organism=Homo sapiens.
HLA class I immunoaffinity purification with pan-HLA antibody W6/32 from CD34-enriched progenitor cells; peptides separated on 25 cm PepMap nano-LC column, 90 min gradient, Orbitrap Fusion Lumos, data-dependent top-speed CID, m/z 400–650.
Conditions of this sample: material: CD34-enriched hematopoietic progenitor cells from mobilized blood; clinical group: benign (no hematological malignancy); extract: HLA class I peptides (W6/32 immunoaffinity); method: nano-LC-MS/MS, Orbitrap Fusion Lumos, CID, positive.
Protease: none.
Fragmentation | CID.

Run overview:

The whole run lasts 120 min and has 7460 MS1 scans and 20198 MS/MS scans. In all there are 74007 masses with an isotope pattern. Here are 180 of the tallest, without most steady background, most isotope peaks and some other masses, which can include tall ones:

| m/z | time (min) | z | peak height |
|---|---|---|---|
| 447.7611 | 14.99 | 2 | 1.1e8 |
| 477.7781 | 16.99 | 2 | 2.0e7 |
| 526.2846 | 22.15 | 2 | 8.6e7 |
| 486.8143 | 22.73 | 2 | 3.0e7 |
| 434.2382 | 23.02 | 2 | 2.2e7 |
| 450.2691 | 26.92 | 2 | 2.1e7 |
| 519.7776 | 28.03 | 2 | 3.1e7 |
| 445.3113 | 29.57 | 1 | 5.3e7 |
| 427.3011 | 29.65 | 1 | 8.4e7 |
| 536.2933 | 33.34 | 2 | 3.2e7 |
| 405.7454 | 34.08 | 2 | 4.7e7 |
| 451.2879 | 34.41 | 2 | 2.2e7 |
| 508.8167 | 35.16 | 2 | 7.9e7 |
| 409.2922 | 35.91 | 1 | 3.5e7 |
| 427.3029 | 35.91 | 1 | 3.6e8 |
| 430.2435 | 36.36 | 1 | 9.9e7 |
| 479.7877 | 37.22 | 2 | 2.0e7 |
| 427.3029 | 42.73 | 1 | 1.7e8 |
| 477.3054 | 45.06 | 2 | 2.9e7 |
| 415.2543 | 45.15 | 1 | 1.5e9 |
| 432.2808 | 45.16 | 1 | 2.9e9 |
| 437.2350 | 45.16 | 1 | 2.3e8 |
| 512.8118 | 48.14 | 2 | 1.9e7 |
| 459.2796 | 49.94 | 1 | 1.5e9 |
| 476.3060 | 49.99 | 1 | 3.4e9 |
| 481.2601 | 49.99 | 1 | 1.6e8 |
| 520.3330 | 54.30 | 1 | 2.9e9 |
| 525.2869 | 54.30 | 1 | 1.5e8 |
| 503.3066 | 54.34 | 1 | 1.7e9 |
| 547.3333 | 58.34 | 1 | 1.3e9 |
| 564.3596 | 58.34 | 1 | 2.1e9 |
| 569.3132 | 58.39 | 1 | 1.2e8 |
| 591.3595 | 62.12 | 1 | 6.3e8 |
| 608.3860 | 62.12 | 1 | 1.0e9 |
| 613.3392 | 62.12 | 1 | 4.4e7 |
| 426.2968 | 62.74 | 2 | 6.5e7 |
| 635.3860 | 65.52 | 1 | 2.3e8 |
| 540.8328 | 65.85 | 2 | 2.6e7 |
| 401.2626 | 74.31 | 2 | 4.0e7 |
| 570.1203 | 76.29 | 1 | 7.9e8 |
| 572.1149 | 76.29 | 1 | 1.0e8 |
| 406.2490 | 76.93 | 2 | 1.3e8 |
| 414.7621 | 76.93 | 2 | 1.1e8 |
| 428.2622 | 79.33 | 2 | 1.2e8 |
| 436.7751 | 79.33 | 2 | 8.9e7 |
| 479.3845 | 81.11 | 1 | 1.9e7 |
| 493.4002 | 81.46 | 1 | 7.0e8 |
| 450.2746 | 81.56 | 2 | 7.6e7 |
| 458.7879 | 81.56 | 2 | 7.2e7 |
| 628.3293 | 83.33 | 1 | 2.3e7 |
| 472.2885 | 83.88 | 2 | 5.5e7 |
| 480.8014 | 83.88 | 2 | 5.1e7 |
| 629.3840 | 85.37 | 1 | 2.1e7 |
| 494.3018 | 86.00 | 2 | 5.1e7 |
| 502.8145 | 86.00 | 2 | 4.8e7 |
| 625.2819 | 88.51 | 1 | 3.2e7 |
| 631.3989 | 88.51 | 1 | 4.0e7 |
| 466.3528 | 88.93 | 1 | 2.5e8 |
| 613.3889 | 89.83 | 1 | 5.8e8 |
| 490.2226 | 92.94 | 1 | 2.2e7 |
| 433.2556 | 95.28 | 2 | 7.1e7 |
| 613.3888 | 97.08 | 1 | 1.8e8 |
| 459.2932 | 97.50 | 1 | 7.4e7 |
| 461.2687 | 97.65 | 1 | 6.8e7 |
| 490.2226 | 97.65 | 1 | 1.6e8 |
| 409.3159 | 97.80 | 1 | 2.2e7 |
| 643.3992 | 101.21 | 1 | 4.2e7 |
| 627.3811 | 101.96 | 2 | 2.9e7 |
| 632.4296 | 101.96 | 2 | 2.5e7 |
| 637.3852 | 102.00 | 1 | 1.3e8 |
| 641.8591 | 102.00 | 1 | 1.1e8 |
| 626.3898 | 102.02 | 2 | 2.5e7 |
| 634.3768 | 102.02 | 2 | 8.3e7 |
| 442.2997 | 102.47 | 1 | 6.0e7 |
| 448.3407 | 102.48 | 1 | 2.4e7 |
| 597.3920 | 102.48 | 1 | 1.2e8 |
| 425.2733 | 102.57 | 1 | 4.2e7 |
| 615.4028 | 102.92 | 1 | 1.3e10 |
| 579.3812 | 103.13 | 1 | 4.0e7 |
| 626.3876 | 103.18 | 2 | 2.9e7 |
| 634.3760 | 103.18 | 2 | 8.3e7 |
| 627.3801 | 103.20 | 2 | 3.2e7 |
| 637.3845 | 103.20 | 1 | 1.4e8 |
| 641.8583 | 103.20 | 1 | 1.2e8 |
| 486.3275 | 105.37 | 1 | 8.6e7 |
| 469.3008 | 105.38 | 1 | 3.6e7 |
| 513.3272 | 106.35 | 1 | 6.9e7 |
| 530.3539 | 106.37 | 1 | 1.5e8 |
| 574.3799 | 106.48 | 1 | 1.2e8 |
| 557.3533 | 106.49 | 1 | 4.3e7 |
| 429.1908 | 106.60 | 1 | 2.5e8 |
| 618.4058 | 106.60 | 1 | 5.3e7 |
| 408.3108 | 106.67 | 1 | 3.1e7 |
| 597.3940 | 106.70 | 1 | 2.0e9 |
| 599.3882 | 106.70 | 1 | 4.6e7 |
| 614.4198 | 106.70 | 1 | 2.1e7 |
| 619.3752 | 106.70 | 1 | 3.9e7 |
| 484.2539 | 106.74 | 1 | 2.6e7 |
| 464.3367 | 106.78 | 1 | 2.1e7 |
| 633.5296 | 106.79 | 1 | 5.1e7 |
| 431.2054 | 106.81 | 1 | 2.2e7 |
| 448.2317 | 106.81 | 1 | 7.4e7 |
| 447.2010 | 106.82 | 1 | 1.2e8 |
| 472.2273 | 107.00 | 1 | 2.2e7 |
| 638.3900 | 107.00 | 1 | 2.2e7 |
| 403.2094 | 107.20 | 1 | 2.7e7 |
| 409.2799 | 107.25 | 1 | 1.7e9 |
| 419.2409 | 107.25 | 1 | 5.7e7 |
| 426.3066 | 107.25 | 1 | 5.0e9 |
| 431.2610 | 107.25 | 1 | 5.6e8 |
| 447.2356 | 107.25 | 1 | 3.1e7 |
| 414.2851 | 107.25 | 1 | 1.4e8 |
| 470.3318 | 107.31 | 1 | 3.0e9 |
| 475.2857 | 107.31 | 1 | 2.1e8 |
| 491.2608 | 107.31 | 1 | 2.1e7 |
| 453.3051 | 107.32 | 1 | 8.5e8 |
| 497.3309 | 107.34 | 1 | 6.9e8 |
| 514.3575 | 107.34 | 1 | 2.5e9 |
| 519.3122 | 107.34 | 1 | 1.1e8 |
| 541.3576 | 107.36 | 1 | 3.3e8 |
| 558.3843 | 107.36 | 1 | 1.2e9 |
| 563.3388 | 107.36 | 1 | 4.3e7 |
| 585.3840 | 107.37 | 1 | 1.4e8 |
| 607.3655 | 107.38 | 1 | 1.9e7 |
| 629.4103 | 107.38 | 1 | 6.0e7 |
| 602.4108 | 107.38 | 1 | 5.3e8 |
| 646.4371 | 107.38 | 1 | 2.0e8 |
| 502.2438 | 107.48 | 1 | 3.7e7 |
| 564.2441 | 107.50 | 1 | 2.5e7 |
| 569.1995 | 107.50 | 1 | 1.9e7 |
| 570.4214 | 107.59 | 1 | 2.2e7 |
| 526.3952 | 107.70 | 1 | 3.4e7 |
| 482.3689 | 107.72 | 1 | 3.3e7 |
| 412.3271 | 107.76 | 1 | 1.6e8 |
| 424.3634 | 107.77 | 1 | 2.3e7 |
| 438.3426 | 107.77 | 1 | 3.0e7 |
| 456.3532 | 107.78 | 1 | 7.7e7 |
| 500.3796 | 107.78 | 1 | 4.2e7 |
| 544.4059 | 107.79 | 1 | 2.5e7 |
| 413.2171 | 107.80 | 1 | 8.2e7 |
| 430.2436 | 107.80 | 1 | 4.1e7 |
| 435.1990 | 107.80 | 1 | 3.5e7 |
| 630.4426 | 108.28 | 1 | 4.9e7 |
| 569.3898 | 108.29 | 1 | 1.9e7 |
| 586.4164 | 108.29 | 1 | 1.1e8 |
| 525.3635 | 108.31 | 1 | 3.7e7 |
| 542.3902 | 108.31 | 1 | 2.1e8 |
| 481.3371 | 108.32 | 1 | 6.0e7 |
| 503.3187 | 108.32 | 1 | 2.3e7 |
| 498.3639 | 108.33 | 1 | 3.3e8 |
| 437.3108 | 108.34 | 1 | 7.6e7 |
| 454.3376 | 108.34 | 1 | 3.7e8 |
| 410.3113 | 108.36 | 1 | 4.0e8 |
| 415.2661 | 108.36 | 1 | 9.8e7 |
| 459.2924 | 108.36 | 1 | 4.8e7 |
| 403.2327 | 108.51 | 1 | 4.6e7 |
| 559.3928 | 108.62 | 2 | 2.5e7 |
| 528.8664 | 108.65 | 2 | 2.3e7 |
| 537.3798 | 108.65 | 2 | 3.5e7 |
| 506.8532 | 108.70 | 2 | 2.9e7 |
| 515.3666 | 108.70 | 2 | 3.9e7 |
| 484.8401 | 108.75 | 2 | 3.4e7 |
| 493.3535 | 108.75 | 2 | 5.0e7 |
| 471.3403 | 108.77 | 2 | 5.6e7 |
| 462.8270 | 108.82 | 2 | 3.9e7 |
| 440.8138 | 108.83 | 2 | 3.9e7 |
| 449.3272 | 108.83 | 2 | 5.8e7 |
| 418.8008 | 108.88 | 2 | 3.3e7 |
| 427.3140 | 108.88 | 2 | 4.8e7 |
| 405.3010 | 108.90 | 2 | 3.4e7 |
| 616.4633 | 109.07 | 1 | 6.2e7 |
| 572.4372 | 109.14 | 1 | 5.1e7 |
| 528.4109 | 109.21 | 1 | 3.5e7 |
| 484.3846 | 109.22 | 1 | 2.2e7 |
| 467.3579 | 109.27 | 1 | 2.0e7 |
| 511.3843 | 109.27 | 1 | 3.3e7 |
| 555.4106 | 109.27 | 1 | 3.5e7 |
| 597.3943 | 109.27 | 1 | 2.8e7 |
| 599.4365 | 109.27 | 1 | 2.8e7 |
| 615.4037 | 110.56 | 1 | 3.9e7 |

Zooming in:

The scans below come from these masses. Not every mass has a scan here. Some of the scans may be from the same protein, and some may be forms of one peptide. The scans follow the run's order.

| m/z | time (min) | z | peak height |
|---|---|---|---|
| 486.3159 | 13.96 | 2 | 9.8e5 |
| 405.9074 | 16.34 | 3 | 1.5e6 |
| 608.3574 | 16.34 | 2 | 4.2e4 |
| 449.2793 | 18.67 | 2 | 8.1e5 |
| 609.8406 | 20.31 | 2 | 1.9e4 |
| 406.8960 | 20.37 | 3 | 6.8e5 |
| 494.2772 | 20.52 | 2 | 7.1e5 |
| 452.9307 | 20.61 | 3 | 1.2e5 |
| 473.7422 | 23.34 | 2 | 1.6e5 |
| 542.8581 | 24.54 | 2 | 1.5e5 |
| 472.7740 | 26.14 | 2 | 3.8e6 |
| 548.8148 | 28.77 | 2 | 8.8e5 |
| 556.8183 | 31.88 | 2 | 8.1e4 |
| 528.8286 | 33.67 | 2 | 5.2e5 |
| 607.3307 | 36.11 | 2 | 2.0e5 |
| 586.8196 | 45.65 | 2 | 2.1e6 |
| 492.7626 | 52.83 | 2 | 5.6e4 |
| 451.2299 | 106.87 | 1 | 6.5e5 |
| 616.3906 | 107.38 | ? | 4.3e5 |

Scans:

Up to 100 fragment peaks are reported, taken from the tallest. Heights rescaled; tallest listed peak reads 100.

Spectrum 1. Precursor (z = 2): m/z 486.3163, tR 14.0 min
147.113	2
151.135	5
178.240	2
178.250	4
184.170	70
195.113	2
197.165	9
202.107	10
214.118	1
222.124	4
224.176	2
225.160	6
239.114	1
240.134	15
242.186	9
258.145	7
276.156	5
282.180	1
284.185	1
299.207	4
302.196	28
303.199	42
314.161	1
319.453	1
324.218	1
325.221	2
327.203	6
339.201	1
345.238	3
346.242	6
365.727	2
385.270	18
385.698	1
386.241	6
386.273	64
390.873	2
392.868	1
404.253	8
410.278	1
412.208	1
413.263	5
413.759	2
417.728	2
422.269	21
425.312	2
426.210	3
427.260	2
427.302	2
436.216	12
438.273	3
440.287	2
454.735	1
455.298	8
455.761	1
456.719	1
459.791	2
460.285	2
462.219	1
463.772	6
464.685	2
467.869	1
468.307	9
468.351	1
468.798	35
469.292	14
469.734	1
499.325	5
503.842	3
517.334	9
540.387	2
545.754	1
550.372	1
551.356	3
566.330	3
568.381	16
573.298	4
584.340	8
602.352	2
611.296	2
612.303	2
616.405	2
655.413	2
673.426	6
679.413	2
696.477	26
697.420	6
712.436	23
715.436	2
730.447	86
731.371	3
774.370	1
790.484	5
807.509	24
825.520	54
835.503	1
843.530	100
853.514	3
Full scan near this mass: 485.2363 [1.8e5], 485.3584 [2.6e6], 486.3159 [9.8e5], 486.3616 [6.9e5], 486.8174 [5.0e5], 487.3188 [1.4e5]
Fragment assignments: {"y1": 147.113, "y2": 276.156, "y3": 404.253, "y4": 517.334, "y5": 616.405, "y6": 673.426, "y7": 730.447, "y7^2+": 365.727, "y8": 843.530, "y8^2+": 422.269, "b2": 242.186, "b3": 299.207, "b5": 455.298, "b6": 568.381, "b7": 696.477, "b8": 825.520, "b8^2+": 413.263, "y2-H2O": 258.145, "y3-H2O": 386.241, "y4-H2O": 499.325, "y6-H2O": 655.413, "y7-H2O": 712.436, "y8-NH3^2+": 413.759, "b2-H2O": 224.176, "b2-NH3": 225.160, "b3-NH3": 282.180, "b4-NH3": 339.201, "b5-NH3": 438.273, "b6-H2O": 550.372, "b6-NH3": 551.356, "b8-H2O": 807.509, "a5": 427.302, "a6": 540.387, "internal GGV": 214.118, "internal LGGV": 327.203}
Putative IDs:
1. KLGGVIKEK (confidence 0.99)
From: Nucleolar protein 58 (NOP58, Q9Y2X3)

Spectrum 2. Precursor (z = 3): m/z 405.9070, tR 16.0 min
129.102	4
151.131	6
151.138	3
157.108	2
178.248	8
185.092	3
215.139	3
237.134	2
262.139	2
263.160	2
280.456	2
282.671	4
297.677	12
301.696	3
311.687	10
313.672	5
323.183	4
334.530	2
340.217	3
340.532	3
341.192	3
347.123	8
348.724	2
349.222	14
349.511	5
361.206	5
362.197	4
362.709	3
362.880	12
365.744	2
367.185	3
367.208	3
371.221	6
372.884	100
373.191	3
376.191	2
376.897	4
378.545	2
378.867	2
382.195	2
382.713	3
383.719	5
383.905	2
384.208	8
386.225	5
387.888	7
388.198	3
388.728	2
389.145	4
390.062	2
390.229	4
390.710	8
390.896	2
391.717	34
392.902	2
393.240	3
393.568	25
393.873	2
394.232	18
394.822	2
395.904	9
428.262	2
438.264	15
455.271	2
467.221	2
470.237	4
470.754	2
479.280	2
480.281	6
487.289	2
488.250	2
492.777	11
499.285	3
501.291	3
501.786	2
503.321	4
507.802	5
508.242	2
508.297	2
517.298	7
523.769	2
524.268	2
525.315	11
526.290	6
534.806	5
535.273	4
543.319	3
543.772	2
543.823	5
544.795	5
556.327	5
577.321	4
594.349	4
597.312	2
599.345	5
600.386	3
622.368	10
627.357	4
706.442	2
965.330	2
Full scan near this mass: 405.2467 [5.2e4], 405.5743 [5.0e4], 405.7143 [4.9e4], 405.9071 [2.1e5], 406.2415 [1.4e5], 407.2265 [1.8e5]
Fragment assignments: {"y2": 215.139, "y4": 428.262, "y5": 525.315, "y5^2+": 263.160, "y6": 622.368, "y6^2+": 311.687, "y8^2+": 438.264, "y10^3+": 376.897, "b2": 185.092, "b3": 341.192, "b5": 594.349, "b5^2+": 297.677, "b9^2+": 501.291, "y9-NH3^2+": 507.802, "y10-NH3^2+": 556.327, "b3-H2O": 323.183, "b5-NH3": 577.321, "b9-NH3^2+": 492.777}
Putative IDs:
1. SPRPRPPGRPV (confidence 0.99)
From: Dual specificity mitogen-activated protein kinase kinase 2 (MAP2K2, P36507)

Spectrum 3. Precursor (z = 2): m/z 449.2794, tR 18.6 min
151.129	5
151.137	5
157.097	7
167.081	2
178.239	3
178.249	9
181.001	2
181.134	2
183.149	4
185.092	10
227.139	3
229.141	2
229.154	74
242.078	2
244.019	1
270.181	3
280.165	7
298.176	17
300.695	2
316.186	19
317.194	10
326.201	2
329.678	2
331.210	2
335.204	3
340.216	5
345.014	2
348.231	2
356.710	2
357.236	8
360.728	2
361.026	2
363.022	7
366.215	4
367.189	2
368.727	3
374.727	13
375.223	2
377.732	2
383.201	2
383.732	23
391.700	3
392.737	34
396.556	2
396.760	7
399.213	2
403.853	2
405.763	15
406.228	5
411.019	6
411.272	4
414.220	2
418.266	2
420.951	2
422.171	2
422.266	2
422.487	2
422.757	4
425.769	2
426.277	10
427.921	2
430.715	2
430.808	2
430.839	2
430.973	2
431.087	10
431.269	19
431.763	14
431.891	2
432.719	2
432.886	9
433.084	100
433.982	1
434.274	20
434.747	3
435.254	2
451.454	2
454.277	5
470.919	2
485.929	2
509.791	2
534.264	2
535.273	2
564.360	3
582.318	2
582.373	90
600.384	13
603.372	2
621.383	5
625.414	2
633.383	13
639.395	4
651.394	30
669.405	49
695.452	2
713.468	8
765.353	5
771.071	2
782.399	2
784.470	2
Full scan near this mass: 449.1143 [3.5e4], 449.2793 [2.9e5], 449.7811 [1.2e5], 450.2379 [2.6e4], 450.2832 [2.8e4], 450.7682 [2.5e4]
Fragment assignments: {"y2": 229.154, "y3": 316.186, "y5": 600.384, "y5^2+": 300.695, "y6": 713.468, "y6^2+": 357.236, "y7^2+": 405.763, "b2": 185.092, "b3": 298.176, "b4": 454.277, "b5": 582.373, "b6": 669.405, "b6^2+": 335.204, "b7^2+": 383.732, "y6-H2O": 695.452, "y6-H2O^2+": 348.231, "y7-H2O^2+": 396.760, "b2-H2O": 167.081, "b3-H2O": 280.165, "b5-H2O": 564.360, "b6-H2O": 651.394, "b6-H2O^2+": 326.201, "b7-H2O^2+": 374.727, "b7-NH3^2+": 375.223, "a2": 157.097, "a3": 270.181}
Putative IDs:
1. SPLRKSPL (confidence 0.99)
From: Serine/threonine-protein kinase N1 (PKN1, Q16512)

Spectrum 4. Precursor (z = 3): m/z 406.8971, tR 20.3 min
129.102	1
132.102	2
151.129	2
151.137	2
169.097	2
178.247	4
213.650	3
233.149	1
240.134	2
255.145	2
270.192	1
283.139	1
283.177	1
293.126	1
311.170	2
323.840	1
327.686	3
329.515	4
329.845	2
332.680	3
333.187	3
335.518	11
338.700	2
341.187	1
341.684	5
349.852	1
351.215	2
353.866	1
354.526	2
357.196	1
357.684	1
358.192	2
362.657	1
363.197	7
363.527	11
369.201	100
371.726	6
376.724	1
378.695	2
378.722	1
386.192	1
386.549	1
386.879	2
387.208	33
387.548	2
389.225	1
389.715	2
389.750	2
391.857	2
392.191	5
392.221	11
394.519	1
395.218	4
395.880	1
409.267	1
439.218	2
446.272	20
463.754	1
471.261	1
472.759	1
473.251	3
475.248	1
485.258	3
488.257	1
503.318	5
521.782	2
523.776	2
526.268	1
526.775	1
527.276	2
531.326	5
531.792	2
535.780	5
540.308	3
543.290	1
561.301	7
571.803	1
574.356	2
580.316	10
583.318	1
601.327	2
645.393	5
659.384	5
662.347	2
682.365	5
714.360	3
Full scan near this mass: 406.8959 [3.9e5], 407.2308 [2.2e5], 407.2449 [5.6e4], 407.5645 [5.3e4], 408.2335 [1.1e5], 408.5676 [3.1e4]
Fragment assignments: {"y1": 132.102, "y2": 233.149, "y4": 446.272, "y5": 561.301, "y6": 662.347, "y8^2+": 475.248, "y9^2+": 531.792, "b2": 270.192, "b3^2+": 213.650, "b6^2+": 387.208, "y5-H2O": 543.290, "b3-NH3": 409.267, "b4-NH3": 540.308, "b6-NH3^2+": 378.695, "b8-NH3^2+": 485.258, "b9-NH3^2+": 535.780}
Putative IDs:
1. RIRMTDGRTL (confidence 0.99)
From: N-alpha-acetyltransferase 38, NatC auxiliary subunit (NAA38, Q9BRA0)

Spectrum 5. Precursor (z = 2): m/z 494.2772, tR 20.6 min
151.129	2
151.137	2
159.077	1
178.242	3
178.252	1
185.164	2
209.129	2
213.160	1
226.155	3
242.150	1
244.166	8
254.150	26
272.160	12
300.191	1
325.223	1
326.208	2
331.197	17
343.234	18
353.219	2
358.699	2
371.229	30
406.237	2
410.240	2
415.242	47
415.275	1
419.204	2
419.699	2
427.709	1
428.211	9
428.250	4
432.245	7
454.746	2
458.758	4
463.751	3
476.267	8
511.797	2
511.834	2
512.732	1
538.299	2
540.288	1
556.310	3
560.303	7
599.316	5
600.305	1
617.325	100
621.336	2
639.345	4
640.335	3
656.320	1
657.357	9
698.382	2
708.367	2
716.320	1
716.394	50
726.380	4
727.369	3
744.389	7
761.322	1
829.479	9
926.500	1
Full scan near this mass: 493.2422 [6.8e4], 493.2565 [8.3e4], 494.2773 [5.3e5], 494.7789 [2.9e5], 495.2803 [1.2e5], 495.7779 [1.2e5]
Fragment assignments: {"y2": 244.166, "y3": 331.197, "y4": 432.245, "y5": 560.303, "y6": 617.325, "y7": 716.394, "y7^2+": 358.699, "y8": 829.479, "y8^2+": 415.242, "y9^2+": 458.758, "b2": 159.077, "b3": 272.160, "b4": 371.229, "b5": 428.250, "b6": 556.310, "b7": 657.357, "b8": 744.389, "y2-H2O": 226.155, "y6-H2O": 599.316, "y7-H2O": 698.382, "y8-H2O^2+": 406.237, "b3-H2O": 254.150, "b4-H2O": 353.219, "b5-H2O": 410.240, "b6-H2O": 538.299, "b7-H2O": 639.345, "b7-NH3": 640.335, "b8-H2O": 726.380, "b8-NH3": 727.369, "a4": 343.234, "internal LV-CO": 185.164, "internal LV": 213.160, "internal SLV": 300.191}
Putative IDs:
1. ASLVGQTSPK (confidence 0.99)
From: Nucleolar protein 58 (NOP58, Q9Y2X3)

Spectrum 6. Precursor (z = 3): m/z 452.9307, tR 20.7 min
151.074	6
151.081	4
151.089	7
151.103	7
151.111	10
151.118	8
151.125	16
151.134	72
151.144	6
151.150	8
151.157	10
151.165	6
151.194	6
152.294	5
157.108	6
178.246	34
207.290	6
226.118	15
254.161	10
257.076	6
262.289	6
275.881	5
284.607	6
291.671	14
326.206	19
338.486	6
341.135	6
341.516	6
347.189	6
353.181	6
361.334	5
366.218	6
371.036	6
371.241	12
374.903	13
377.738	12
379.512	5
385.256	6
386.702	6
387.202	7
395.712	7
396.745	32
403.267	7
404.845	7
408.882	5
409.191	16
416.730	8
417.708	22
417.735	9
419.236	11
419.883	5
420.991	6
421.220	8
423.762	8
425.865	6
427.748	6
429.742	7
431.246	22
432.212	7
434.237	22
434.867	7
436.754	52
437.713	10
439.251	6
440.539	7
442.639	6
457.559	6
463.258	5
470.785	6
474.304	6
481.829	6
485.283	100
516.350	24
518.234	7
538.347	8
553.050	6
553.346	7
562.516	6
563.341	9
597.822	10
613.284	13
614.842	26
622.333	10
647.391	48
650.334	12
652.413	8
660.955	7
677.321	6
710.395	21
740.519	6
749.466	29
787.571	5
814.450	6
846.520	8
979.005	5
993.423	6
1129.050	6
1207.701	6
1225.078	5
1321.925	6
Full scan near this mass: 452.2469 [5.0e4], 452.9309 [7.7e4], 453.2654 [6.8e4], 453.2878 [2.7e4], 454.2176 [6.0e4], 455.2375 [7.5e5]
Fragment assignments: {"y3": 403.267, "y4": 516.350, "y5": 647.391, "y7^2+": 436.754, "b3": 371.241, "b4": 485.283, "b5^2+": 291.671, "b6": 710.395, "b7^2+": 421.220, "y3-H2O": 385.256, "b6-NH3^2+": 347.189}
Putative IDs:
1. RTLNPQMLQKK (confidence 0.99)
From: Protein SDA1 homolog (SDAD1, Q9NVU7)

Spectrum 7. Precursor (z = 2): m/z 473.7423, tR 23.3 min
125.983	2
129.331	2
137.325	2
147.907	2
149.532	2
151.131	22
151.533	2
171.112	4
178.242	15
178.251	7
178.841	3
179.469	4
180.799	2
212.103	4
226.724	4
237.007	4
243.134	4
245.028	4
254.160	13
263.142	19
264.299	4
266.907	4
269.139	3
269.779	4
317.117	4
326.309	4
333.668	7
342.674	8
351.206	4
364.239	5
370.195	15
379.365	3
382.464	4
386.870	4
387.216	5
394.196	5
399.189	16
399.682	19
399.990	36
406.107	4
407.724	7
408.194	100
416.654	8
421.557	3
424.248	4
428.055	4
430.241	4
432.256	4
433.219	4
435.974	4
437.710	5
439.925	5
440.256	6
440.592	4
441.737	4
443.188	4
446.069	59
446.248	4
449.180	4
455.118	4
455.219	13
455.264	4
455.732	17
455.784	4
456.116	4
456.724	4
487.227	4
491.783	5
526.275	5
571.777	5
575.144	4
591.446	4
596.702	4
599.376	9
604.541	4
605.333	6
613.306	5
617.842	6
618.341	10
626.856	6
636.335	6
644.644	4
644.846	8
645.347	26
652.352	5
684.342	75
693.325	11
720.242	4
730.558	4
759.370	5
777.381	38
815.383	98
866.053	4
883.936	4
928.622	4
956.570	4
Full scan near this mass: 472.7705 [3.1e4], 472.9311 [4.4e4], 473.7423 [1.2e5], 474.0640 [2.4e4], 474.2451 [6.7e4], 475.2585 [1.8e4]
Fragment assignments: {"y2": 263.142, "y7": 693.325, "b2": 254.160, "b5": 526.275, "b6": 613.306, "b7": 684.342, "b7^2+": 342.674, "b8": 815.383, "b8^2+": 408.194, "b7-H2O^2+": 333.668, "b8-H2O^2+": 399.189, "b8-NH3^2+": 399.682, "internal PN": 212.103}
Putative IDs:
1. RPNGTSAML (confidence 0.98)
From: Mediator of RNA polymerase II transcription subunit 27 (MED27, Q6P2C8)

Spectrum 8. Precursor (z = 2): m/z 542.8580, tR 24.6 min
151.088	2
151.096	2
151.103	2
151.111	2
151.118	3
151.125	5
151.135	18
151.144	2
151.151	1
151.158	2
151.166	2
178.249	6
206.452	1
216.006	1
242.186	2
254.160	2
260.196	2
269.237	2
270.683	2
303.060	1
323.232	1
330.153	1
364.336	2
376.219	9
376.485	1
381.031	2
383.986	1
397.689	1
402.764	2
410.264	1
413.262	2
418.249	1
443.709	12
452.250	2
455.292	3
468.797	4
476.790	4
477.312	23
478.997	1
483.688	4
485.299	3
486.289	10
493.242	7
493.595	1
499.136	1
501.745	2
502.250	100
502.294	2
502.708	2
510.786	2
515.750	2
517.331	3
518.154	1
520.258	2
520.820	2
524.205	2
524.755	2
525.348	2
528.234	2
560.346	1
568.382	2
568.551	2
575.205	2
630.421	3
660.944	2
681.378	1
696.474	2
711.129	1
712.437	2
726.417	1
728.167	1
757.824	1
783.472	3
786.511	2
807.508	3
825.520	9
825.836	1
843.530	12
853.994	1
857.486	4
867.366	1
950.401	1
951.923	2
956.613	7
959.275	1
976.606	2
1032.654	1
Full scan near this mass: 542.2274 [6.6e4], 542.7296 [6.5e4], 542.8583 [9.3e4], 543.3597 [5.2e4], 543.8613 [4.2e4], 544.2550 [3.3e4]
Against scan 1, the neutral mass is about 113.08 Da heavier. Recurring here: scan 1's b2, b5, b6, b7, b8 and b8^2+. Moved by the same mass: that scan's y1 to 260.196 (y2 here), y3 to 517.331 (y4 here), y4 to 630.421 (y5 here), y6 to 786.511 (y7 here), y7 to 843.530 (y8 here).
Fragment assignments: {"y2": 260.196, "y4": 517.331, "y5": 630.421, "y7": 786.511, "y8": 843.530, "y9": 956.613, "b2": 242.186, "b5": 455.292, "b6": 568.382, "b7": 696.474, "b8": 825.520, "b8^2+": 413.262, "b9^2+": 477.312, "b8-H2O": 807.508, "b9-NH3^2+": 468.797}
Putative IDs:
1. KLGGVIKEKL (confidence 0.99)
From: Nucleolar protein 58 (NOP58, Q9Y2X3)

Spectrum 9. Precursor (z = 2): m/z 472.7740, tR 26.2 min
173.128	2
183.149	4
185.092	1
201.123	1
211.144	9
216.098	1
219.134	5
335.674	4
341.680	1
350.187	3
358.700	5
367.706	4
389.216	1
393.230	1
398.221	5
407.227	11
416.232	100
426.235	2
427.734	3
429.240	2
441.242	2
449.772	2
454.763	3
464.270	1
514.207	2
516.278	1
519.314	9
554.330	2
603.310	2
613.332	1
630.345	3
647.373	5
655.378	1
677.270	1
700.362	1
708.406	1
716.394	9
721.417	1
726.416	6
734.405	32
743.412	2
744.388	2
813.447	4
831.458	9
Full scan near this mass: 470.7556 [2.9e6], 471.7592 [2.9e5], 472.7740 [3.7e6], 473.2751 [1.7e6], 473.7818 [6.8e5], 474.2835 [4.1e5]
Fragment assignments: {"y2": 219.134, "y5": 519.314, "y6": 647.373, "y7": 734.405, "y7^2+": 367.706, "y8": 831.458, "y8^2+": 416.232, "b2": 211.144, "b4": 426.235, "b5": 554.330, "b6": 655.378, "b7": 726.416, "b8": 813.447, "b8^2+": 407.227, "y2-H2O": 201.123, "y6-NH3": 630.345, "y7-H2O": 716.394, "y7-H2O^2+": 358.700, "b7-H2O": 708.406, "b8-H2O^2+": 398.221, "a2": 183.149, "internal PS": 185.092, "internal SQ": 216.098, "internal PSQK": 441.242, "internal PSQKTA": 613.332}
Putative IDs:
1. LPSQKTASL (confidence 0.99)
From: Ribosomal RNA processing protein 1 homolog B (RRP1B, Q14684)

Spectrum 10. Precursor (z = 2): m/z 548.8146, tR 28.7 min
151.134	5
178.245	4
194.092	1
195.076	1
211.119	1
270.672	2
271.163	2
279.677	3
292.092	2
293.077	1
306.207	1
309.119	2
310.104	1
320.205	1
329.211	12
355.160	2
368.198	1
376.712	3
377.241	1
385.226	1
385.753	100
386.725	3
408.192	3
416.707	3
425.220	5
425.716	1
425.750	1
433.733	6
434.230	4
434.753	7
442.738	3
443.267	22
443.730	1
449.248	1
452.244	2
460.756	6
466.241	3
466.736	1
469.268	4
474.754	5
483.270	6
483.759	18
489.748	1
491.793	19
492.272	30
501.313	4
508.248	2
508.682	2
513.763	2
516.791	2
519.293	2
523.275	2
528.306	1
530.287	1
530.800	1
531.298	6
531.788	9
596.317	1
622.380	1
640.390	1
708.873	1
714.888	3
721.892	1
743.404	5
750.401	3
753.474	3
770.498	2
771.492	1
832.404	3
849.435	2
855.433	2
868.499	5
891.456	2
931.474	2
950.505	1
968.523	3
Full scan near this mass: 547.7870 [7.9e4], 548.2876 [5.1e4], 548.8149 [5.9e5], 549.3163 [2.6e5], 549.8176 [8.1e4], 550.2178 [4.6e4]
Fragment assignments: {"y4": 501.313, "y5^2+": 329.211, "y6": 770.498, "y6^2+": 385.753, "y7^2+": 443.267, "y8^2+": 491.793, "b5": 596.317, "b6^2+": 376.712, "b7^2+": 433.733, "b8^2+": 483.270, "y5-NH3": 640.390, "y6-NH3": 753.474, "y6-NH3^2+": 377.241, "y7-NH3": 868.499, "y7-NH3^2+": 434.753, "b2-H2O": 194.092, "b2-NH3": 195.076, "b3-H2O": 309.119, "b3-NH3": 310.104, "b6-NH3^2+": 368.198, "b7-NH3": 849.435, "b7-NH3^2+": 425.220, "b8-NH3^2+": 474.754}
Putative IDs:
1. NPDLRRNVL (confidence 0.99)
From: Transcription elongation factor A protein 2 (TCEA2, Q15560)

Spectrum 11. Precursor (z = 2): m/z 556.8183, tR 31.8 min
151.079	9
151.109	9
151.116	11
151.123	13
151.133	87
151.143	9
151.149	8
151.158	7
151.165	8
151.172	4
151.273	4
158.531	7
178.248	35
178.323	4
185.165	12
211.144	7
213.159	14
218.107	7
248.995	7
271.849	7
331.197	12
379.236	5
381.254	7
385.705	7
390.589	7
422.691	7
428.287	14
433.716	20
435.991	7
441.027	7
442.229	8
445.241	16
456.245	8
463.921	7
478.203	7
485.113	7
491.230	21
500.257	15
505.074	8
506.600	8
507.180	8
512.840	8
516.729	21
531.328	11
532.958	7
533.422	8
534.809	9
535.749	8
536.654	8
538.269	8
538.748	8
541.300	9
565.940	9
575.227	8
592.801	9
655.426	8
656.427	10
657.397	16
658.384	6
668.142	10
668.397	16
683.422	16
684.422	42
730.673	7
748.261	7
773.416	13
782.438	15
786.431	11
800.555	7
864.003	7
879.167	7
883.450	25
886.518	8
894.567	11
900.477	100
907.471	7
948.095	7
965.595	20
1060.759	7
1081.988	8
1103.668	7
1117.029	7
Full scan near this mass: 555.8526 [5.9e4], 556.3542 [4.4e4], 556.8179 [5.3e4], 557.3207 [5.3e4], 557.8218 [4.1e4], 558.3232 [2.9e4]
Fragment assignments: {"y3": 331.197, "y4": 445.241, "y6": 657.397, "y7": 786.431, "y8": 900.477, "b2": 213.159, "b4": 456.245, "b6": 668.397, "b7": 782.438, "y5-NH3": 541.300, "y8-NH3": 883.450, "y8-NH3^2+": 442.229, "a2": 185.165}
Putative IDs:
1. VINEVINSPK (confidence 0.99)
From: N-acetyltransferase ESCO1 (ESCO1, Q5FWF5)

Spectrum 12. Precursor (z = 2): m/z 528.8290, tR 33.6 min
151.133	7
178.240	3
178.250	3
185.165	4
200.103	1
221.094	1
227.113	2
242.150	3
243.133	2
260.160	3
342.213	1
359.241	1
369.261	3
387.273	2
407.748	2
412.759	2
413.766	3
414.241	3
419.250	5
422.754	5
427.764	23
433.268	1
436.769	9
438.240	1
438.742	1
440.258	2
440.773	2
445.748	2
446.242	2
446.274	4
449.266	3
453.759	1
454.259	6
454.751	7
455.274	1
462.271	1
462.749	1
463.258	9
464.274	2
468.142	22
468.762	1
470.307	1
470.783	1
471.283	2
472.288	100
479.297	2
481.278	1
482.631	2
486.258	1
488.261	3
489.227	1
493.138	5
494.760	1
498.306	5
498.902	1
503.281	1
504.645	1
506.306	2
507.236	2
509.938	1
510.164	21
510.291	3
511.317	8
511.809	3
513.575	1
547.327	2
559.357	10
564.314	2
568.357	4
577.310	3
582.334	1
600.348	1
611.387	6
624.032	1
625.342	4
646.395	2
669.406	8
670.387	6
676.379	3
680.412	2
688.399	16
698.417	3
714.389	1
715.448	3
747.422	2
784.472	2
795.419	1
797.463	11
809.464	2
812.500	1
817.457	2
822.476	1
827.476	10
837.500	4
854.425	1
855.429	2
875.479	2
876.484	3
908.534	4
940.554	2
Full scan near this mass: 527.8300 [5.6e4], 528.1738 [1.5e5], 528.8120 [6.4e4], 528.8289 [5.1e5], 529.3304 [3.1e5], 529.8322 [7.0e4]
Fragment assignments: {"y3": 359.241, "y4": 446.274, "y5": 559.357, "y6": 688.399, "y7^2+": 422.754, "y8^2+": 479.297, "b3": 369.261, "b4": 498.306, "b5": 611.387, "b6": 698.417, "b7^2+": 427.764, "y3-NH3": 342.213, "y6-H2O": 670.387, "y7-NH3": 827.476, "y7-NH3^2+": 414.241, "y8-NH3": 940.554, "y8-NH3^2+": 470.783, "b4-NH3": 481.278, "b6-H2O": 680.412, "b7-NH3": 837.500, "b7-NH3^2+": 419.250, "b8-NH3": 908.534, "a2": 185.165, "a4": 470.307}
Putative IDs:
1. VIRELSRAL (confidence 0.99)
From: Inositol-tetrakisphosphate 1-kinase (ITPK1, Q13572)
Probable co-eluting peptide: IARNLTQQL (2+, m/z 528.81): y2 260.160, b4 455.274, b5 568.357, b6 669.406, b7 797.463

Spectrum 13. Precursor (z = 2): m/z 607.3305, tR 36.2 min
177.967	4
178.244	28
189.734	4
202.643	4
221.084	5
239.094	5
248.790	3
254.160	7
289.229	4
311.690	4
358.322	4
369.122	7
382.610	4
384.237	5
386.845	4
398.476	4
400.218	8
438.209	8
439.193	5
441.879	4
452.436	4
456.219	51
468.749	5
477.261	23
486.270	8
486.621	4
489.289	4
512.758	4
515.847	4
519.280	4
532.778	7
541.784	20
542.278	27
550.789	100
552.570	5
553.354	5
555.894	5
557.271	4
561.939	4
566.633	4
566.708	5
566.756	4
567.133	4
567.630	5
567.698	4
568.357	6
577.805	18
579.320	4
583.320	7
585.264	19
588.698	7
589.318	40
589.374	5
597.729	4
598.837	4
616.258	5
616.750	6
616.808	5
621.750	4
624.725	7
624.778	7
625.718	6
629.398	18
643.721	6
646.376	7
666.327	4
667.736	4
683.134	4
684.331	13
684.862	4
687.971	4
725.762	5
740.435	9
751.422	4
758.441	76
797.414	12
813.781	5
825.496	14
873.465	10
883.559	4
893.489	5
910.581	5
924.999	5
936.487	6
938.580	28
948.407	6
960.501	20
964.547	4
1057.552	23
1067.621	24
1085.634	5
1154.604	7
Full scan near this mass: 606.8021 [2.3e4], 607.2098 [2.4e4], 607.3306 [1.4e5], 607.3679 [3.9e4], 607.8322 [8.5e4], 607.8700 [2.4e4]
Fragment assignments: {"y5": 629.398, "y6": 758.441, "y7": 873.465, "y8": 960.501, "y9": 1057.552, "b2": 254.160, "b4": 456.219, "b5": 585.264, "b6": 684.331, "b7": 797.414, "b8^2+": 477.261, "b9^2+": 541.784, "y3-NH3": 400.218, "y6-H2O": 740.435, "b4-H2O": 438.209, "b4-NH3": 439.193, "b8-NH3": 936.487, "b8-NH3^2+": 468.749, "b9-H2O^2+": 532.778, "a5": 557.271}
Putative IDs:
1. RPSDEVIREL (confidence 0.99)
From: Inositol-tetrakisphosphate 1-kinase (ITPK1, Q13572)

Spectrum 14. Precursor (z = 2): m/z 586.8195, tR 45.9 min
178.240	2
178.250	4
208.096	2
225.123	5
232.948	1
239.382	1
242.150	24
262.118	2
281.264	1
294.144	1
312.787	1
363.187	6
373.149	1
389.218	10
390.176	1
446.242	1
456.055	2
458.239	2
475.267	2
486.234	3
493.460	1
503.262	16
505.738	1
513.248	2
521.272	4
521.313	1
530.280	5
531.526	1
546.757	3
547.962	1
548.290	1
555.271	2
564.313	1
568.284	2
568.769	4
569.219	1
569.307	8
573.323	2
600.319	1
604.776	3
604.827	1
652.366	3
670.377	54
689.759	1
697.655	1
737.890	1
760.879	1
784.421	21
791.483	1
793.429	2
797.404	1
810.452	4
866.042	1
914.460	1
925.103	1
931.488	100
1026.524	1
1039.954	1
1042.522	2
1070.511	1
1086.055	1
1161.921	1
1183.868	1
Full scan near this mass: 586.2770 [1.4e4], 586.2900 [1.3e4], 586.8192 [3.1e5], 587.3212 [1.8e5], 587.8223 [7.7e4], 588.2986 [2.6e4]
Fragment assignments: {"y3": 363.187, "y5": 573.323, "y6": 670.377, "y7": 784.421, "y8": 931.488, "y9^2+": 530.280, "b2": 242.150, "b3": 389.218, "b4": 503.262, "b5": 600.319, "b7": 810.452, "b9": 1026.524, "y6-H2O": 652.366, "y8-NH3": 914.460, "y9-NH3": 1042.522, "y9-H2O^2+": 521.272, "b2-NH3": 225.123, "b4-NH3": 486.234, "b7-NH3": 793.429, "a4": 475.267, "internal FN": 262.118, "internal QFN": 390.176}
Putative IDs:
1. IQFNPPLSEK (confidence 0.99)
From: Lysine-specific histone demethylase 2 (KDM1B, Q8NB78)

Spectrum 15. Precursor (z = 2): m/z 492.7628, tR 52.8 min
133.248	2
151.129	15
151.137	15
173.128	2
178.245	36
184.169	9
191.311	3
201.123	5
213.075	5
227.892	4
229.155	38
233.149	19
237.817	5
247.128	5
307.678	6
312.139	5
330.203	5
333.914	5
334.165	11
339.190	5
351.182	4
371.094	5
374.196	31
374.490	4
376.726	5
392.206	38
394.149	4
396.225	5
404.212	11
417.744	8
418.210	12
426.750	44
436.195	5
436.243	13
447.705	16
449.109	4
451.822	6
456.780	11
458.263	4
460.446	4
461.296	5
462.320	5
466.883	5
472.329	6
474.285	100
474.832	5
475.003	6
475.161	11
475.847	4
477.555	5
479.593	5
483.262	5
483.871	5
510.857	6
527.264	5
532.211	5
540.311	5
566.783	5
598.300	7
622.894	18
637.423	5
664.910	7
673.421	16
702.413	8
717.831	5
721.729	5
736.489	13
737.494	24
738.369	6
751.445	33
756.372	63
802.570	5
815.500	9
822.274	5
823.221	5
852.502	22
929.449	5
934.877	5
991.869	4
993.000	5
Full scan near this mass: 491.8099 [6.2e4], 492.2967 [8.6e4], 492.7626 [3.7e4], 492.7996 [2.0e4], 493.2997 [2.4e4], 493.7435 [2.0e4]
Fragment assignments: {"y2": 229.155, "y3": 330.203, "y5": 458.263, "b4": 396.225, "b5": 527.264, "b6": 598.300, "b8": 756.372, "b8-H2O": 738.369}
Putative IDs:
1. LPGQMAGTPI (confidence 0.90)
From: Golgi reassembly-stacking protein 2 (GORASP2, Q9H8Y8)

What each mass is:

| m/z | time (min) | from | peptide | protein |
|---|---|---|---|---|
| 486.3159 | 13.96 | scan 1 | KLGGVIKEK | NOP58 |
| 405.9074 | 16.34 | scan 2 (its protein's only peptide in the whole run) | SPRPRPPGRPV | MAP2K2 (rests on one peptide) |
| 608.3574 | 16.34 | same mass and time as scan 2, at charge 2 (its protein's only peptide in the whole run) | SPRPRPPGRPV | MAP2K2 (rests on one peptide) |
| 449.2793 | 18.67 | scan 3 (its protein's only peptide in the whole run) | SPLRKSPL | PKN1 (rests on one peptide) |
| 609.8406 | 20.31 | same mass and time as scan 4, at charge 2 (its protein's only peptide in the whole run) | RIRMTDGRTL | NAA38 (rests on one peptide) |
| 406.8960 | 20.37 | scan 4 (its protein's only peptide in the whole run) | RIRMTDGRTL | NAA38 (rests on one peptide) |
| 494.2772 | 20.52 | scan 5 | ASLVGQTSPK | NOP58 |
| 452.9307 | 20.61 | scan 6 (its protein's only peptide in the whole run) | RTLNPQMLQKK | SDAD1 (rests on one peptide) |
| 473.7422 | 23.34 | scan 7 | RPNGTSAML | MED27 |
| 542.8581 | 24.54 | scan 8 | KLGGVIKEKL | NOP58 |
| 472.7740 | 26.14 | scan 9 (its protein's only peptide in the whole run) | LPSQKTASL | RRP1B (rests on one peptide) |
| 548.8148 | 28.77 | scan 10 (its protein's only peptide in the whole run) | NPDLRRNVL | TCEA2 (rests on one peptide) |
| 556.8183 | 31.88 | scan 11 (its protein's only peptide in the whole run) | VINEVINSPK | ESCO1 (rests on one peptide) |
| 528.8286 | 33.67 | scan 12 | VIRELSRAL | ITPK1 |
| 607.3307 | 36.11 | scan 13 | RPSDEVIREL | ITPK1 |
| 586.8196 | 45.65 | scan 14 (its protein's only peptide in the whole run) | IQFNPPLSEK | KDM1B (rests on one peptide) |
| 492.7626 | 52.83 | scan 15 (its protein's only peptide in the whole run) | LPGQMAGTPI | GORASP2 (rests on one peptide) |
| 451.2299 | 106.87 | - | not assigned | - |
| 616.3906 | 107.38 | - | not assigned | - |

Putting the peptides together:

- Scans 1, 5 and 8: 3 peptides of Nucleolar protein 58 (NOP58, Q9Y2X3). These scans cover residues 93-102 and 344-353 of its 529 residues.
- Scans 12 and 13: 2 peptides of Inositol-tetrakisphosphate 1-kinase (ITPK1, Q13572). These scans cover residues 256-269 of its 414 residues.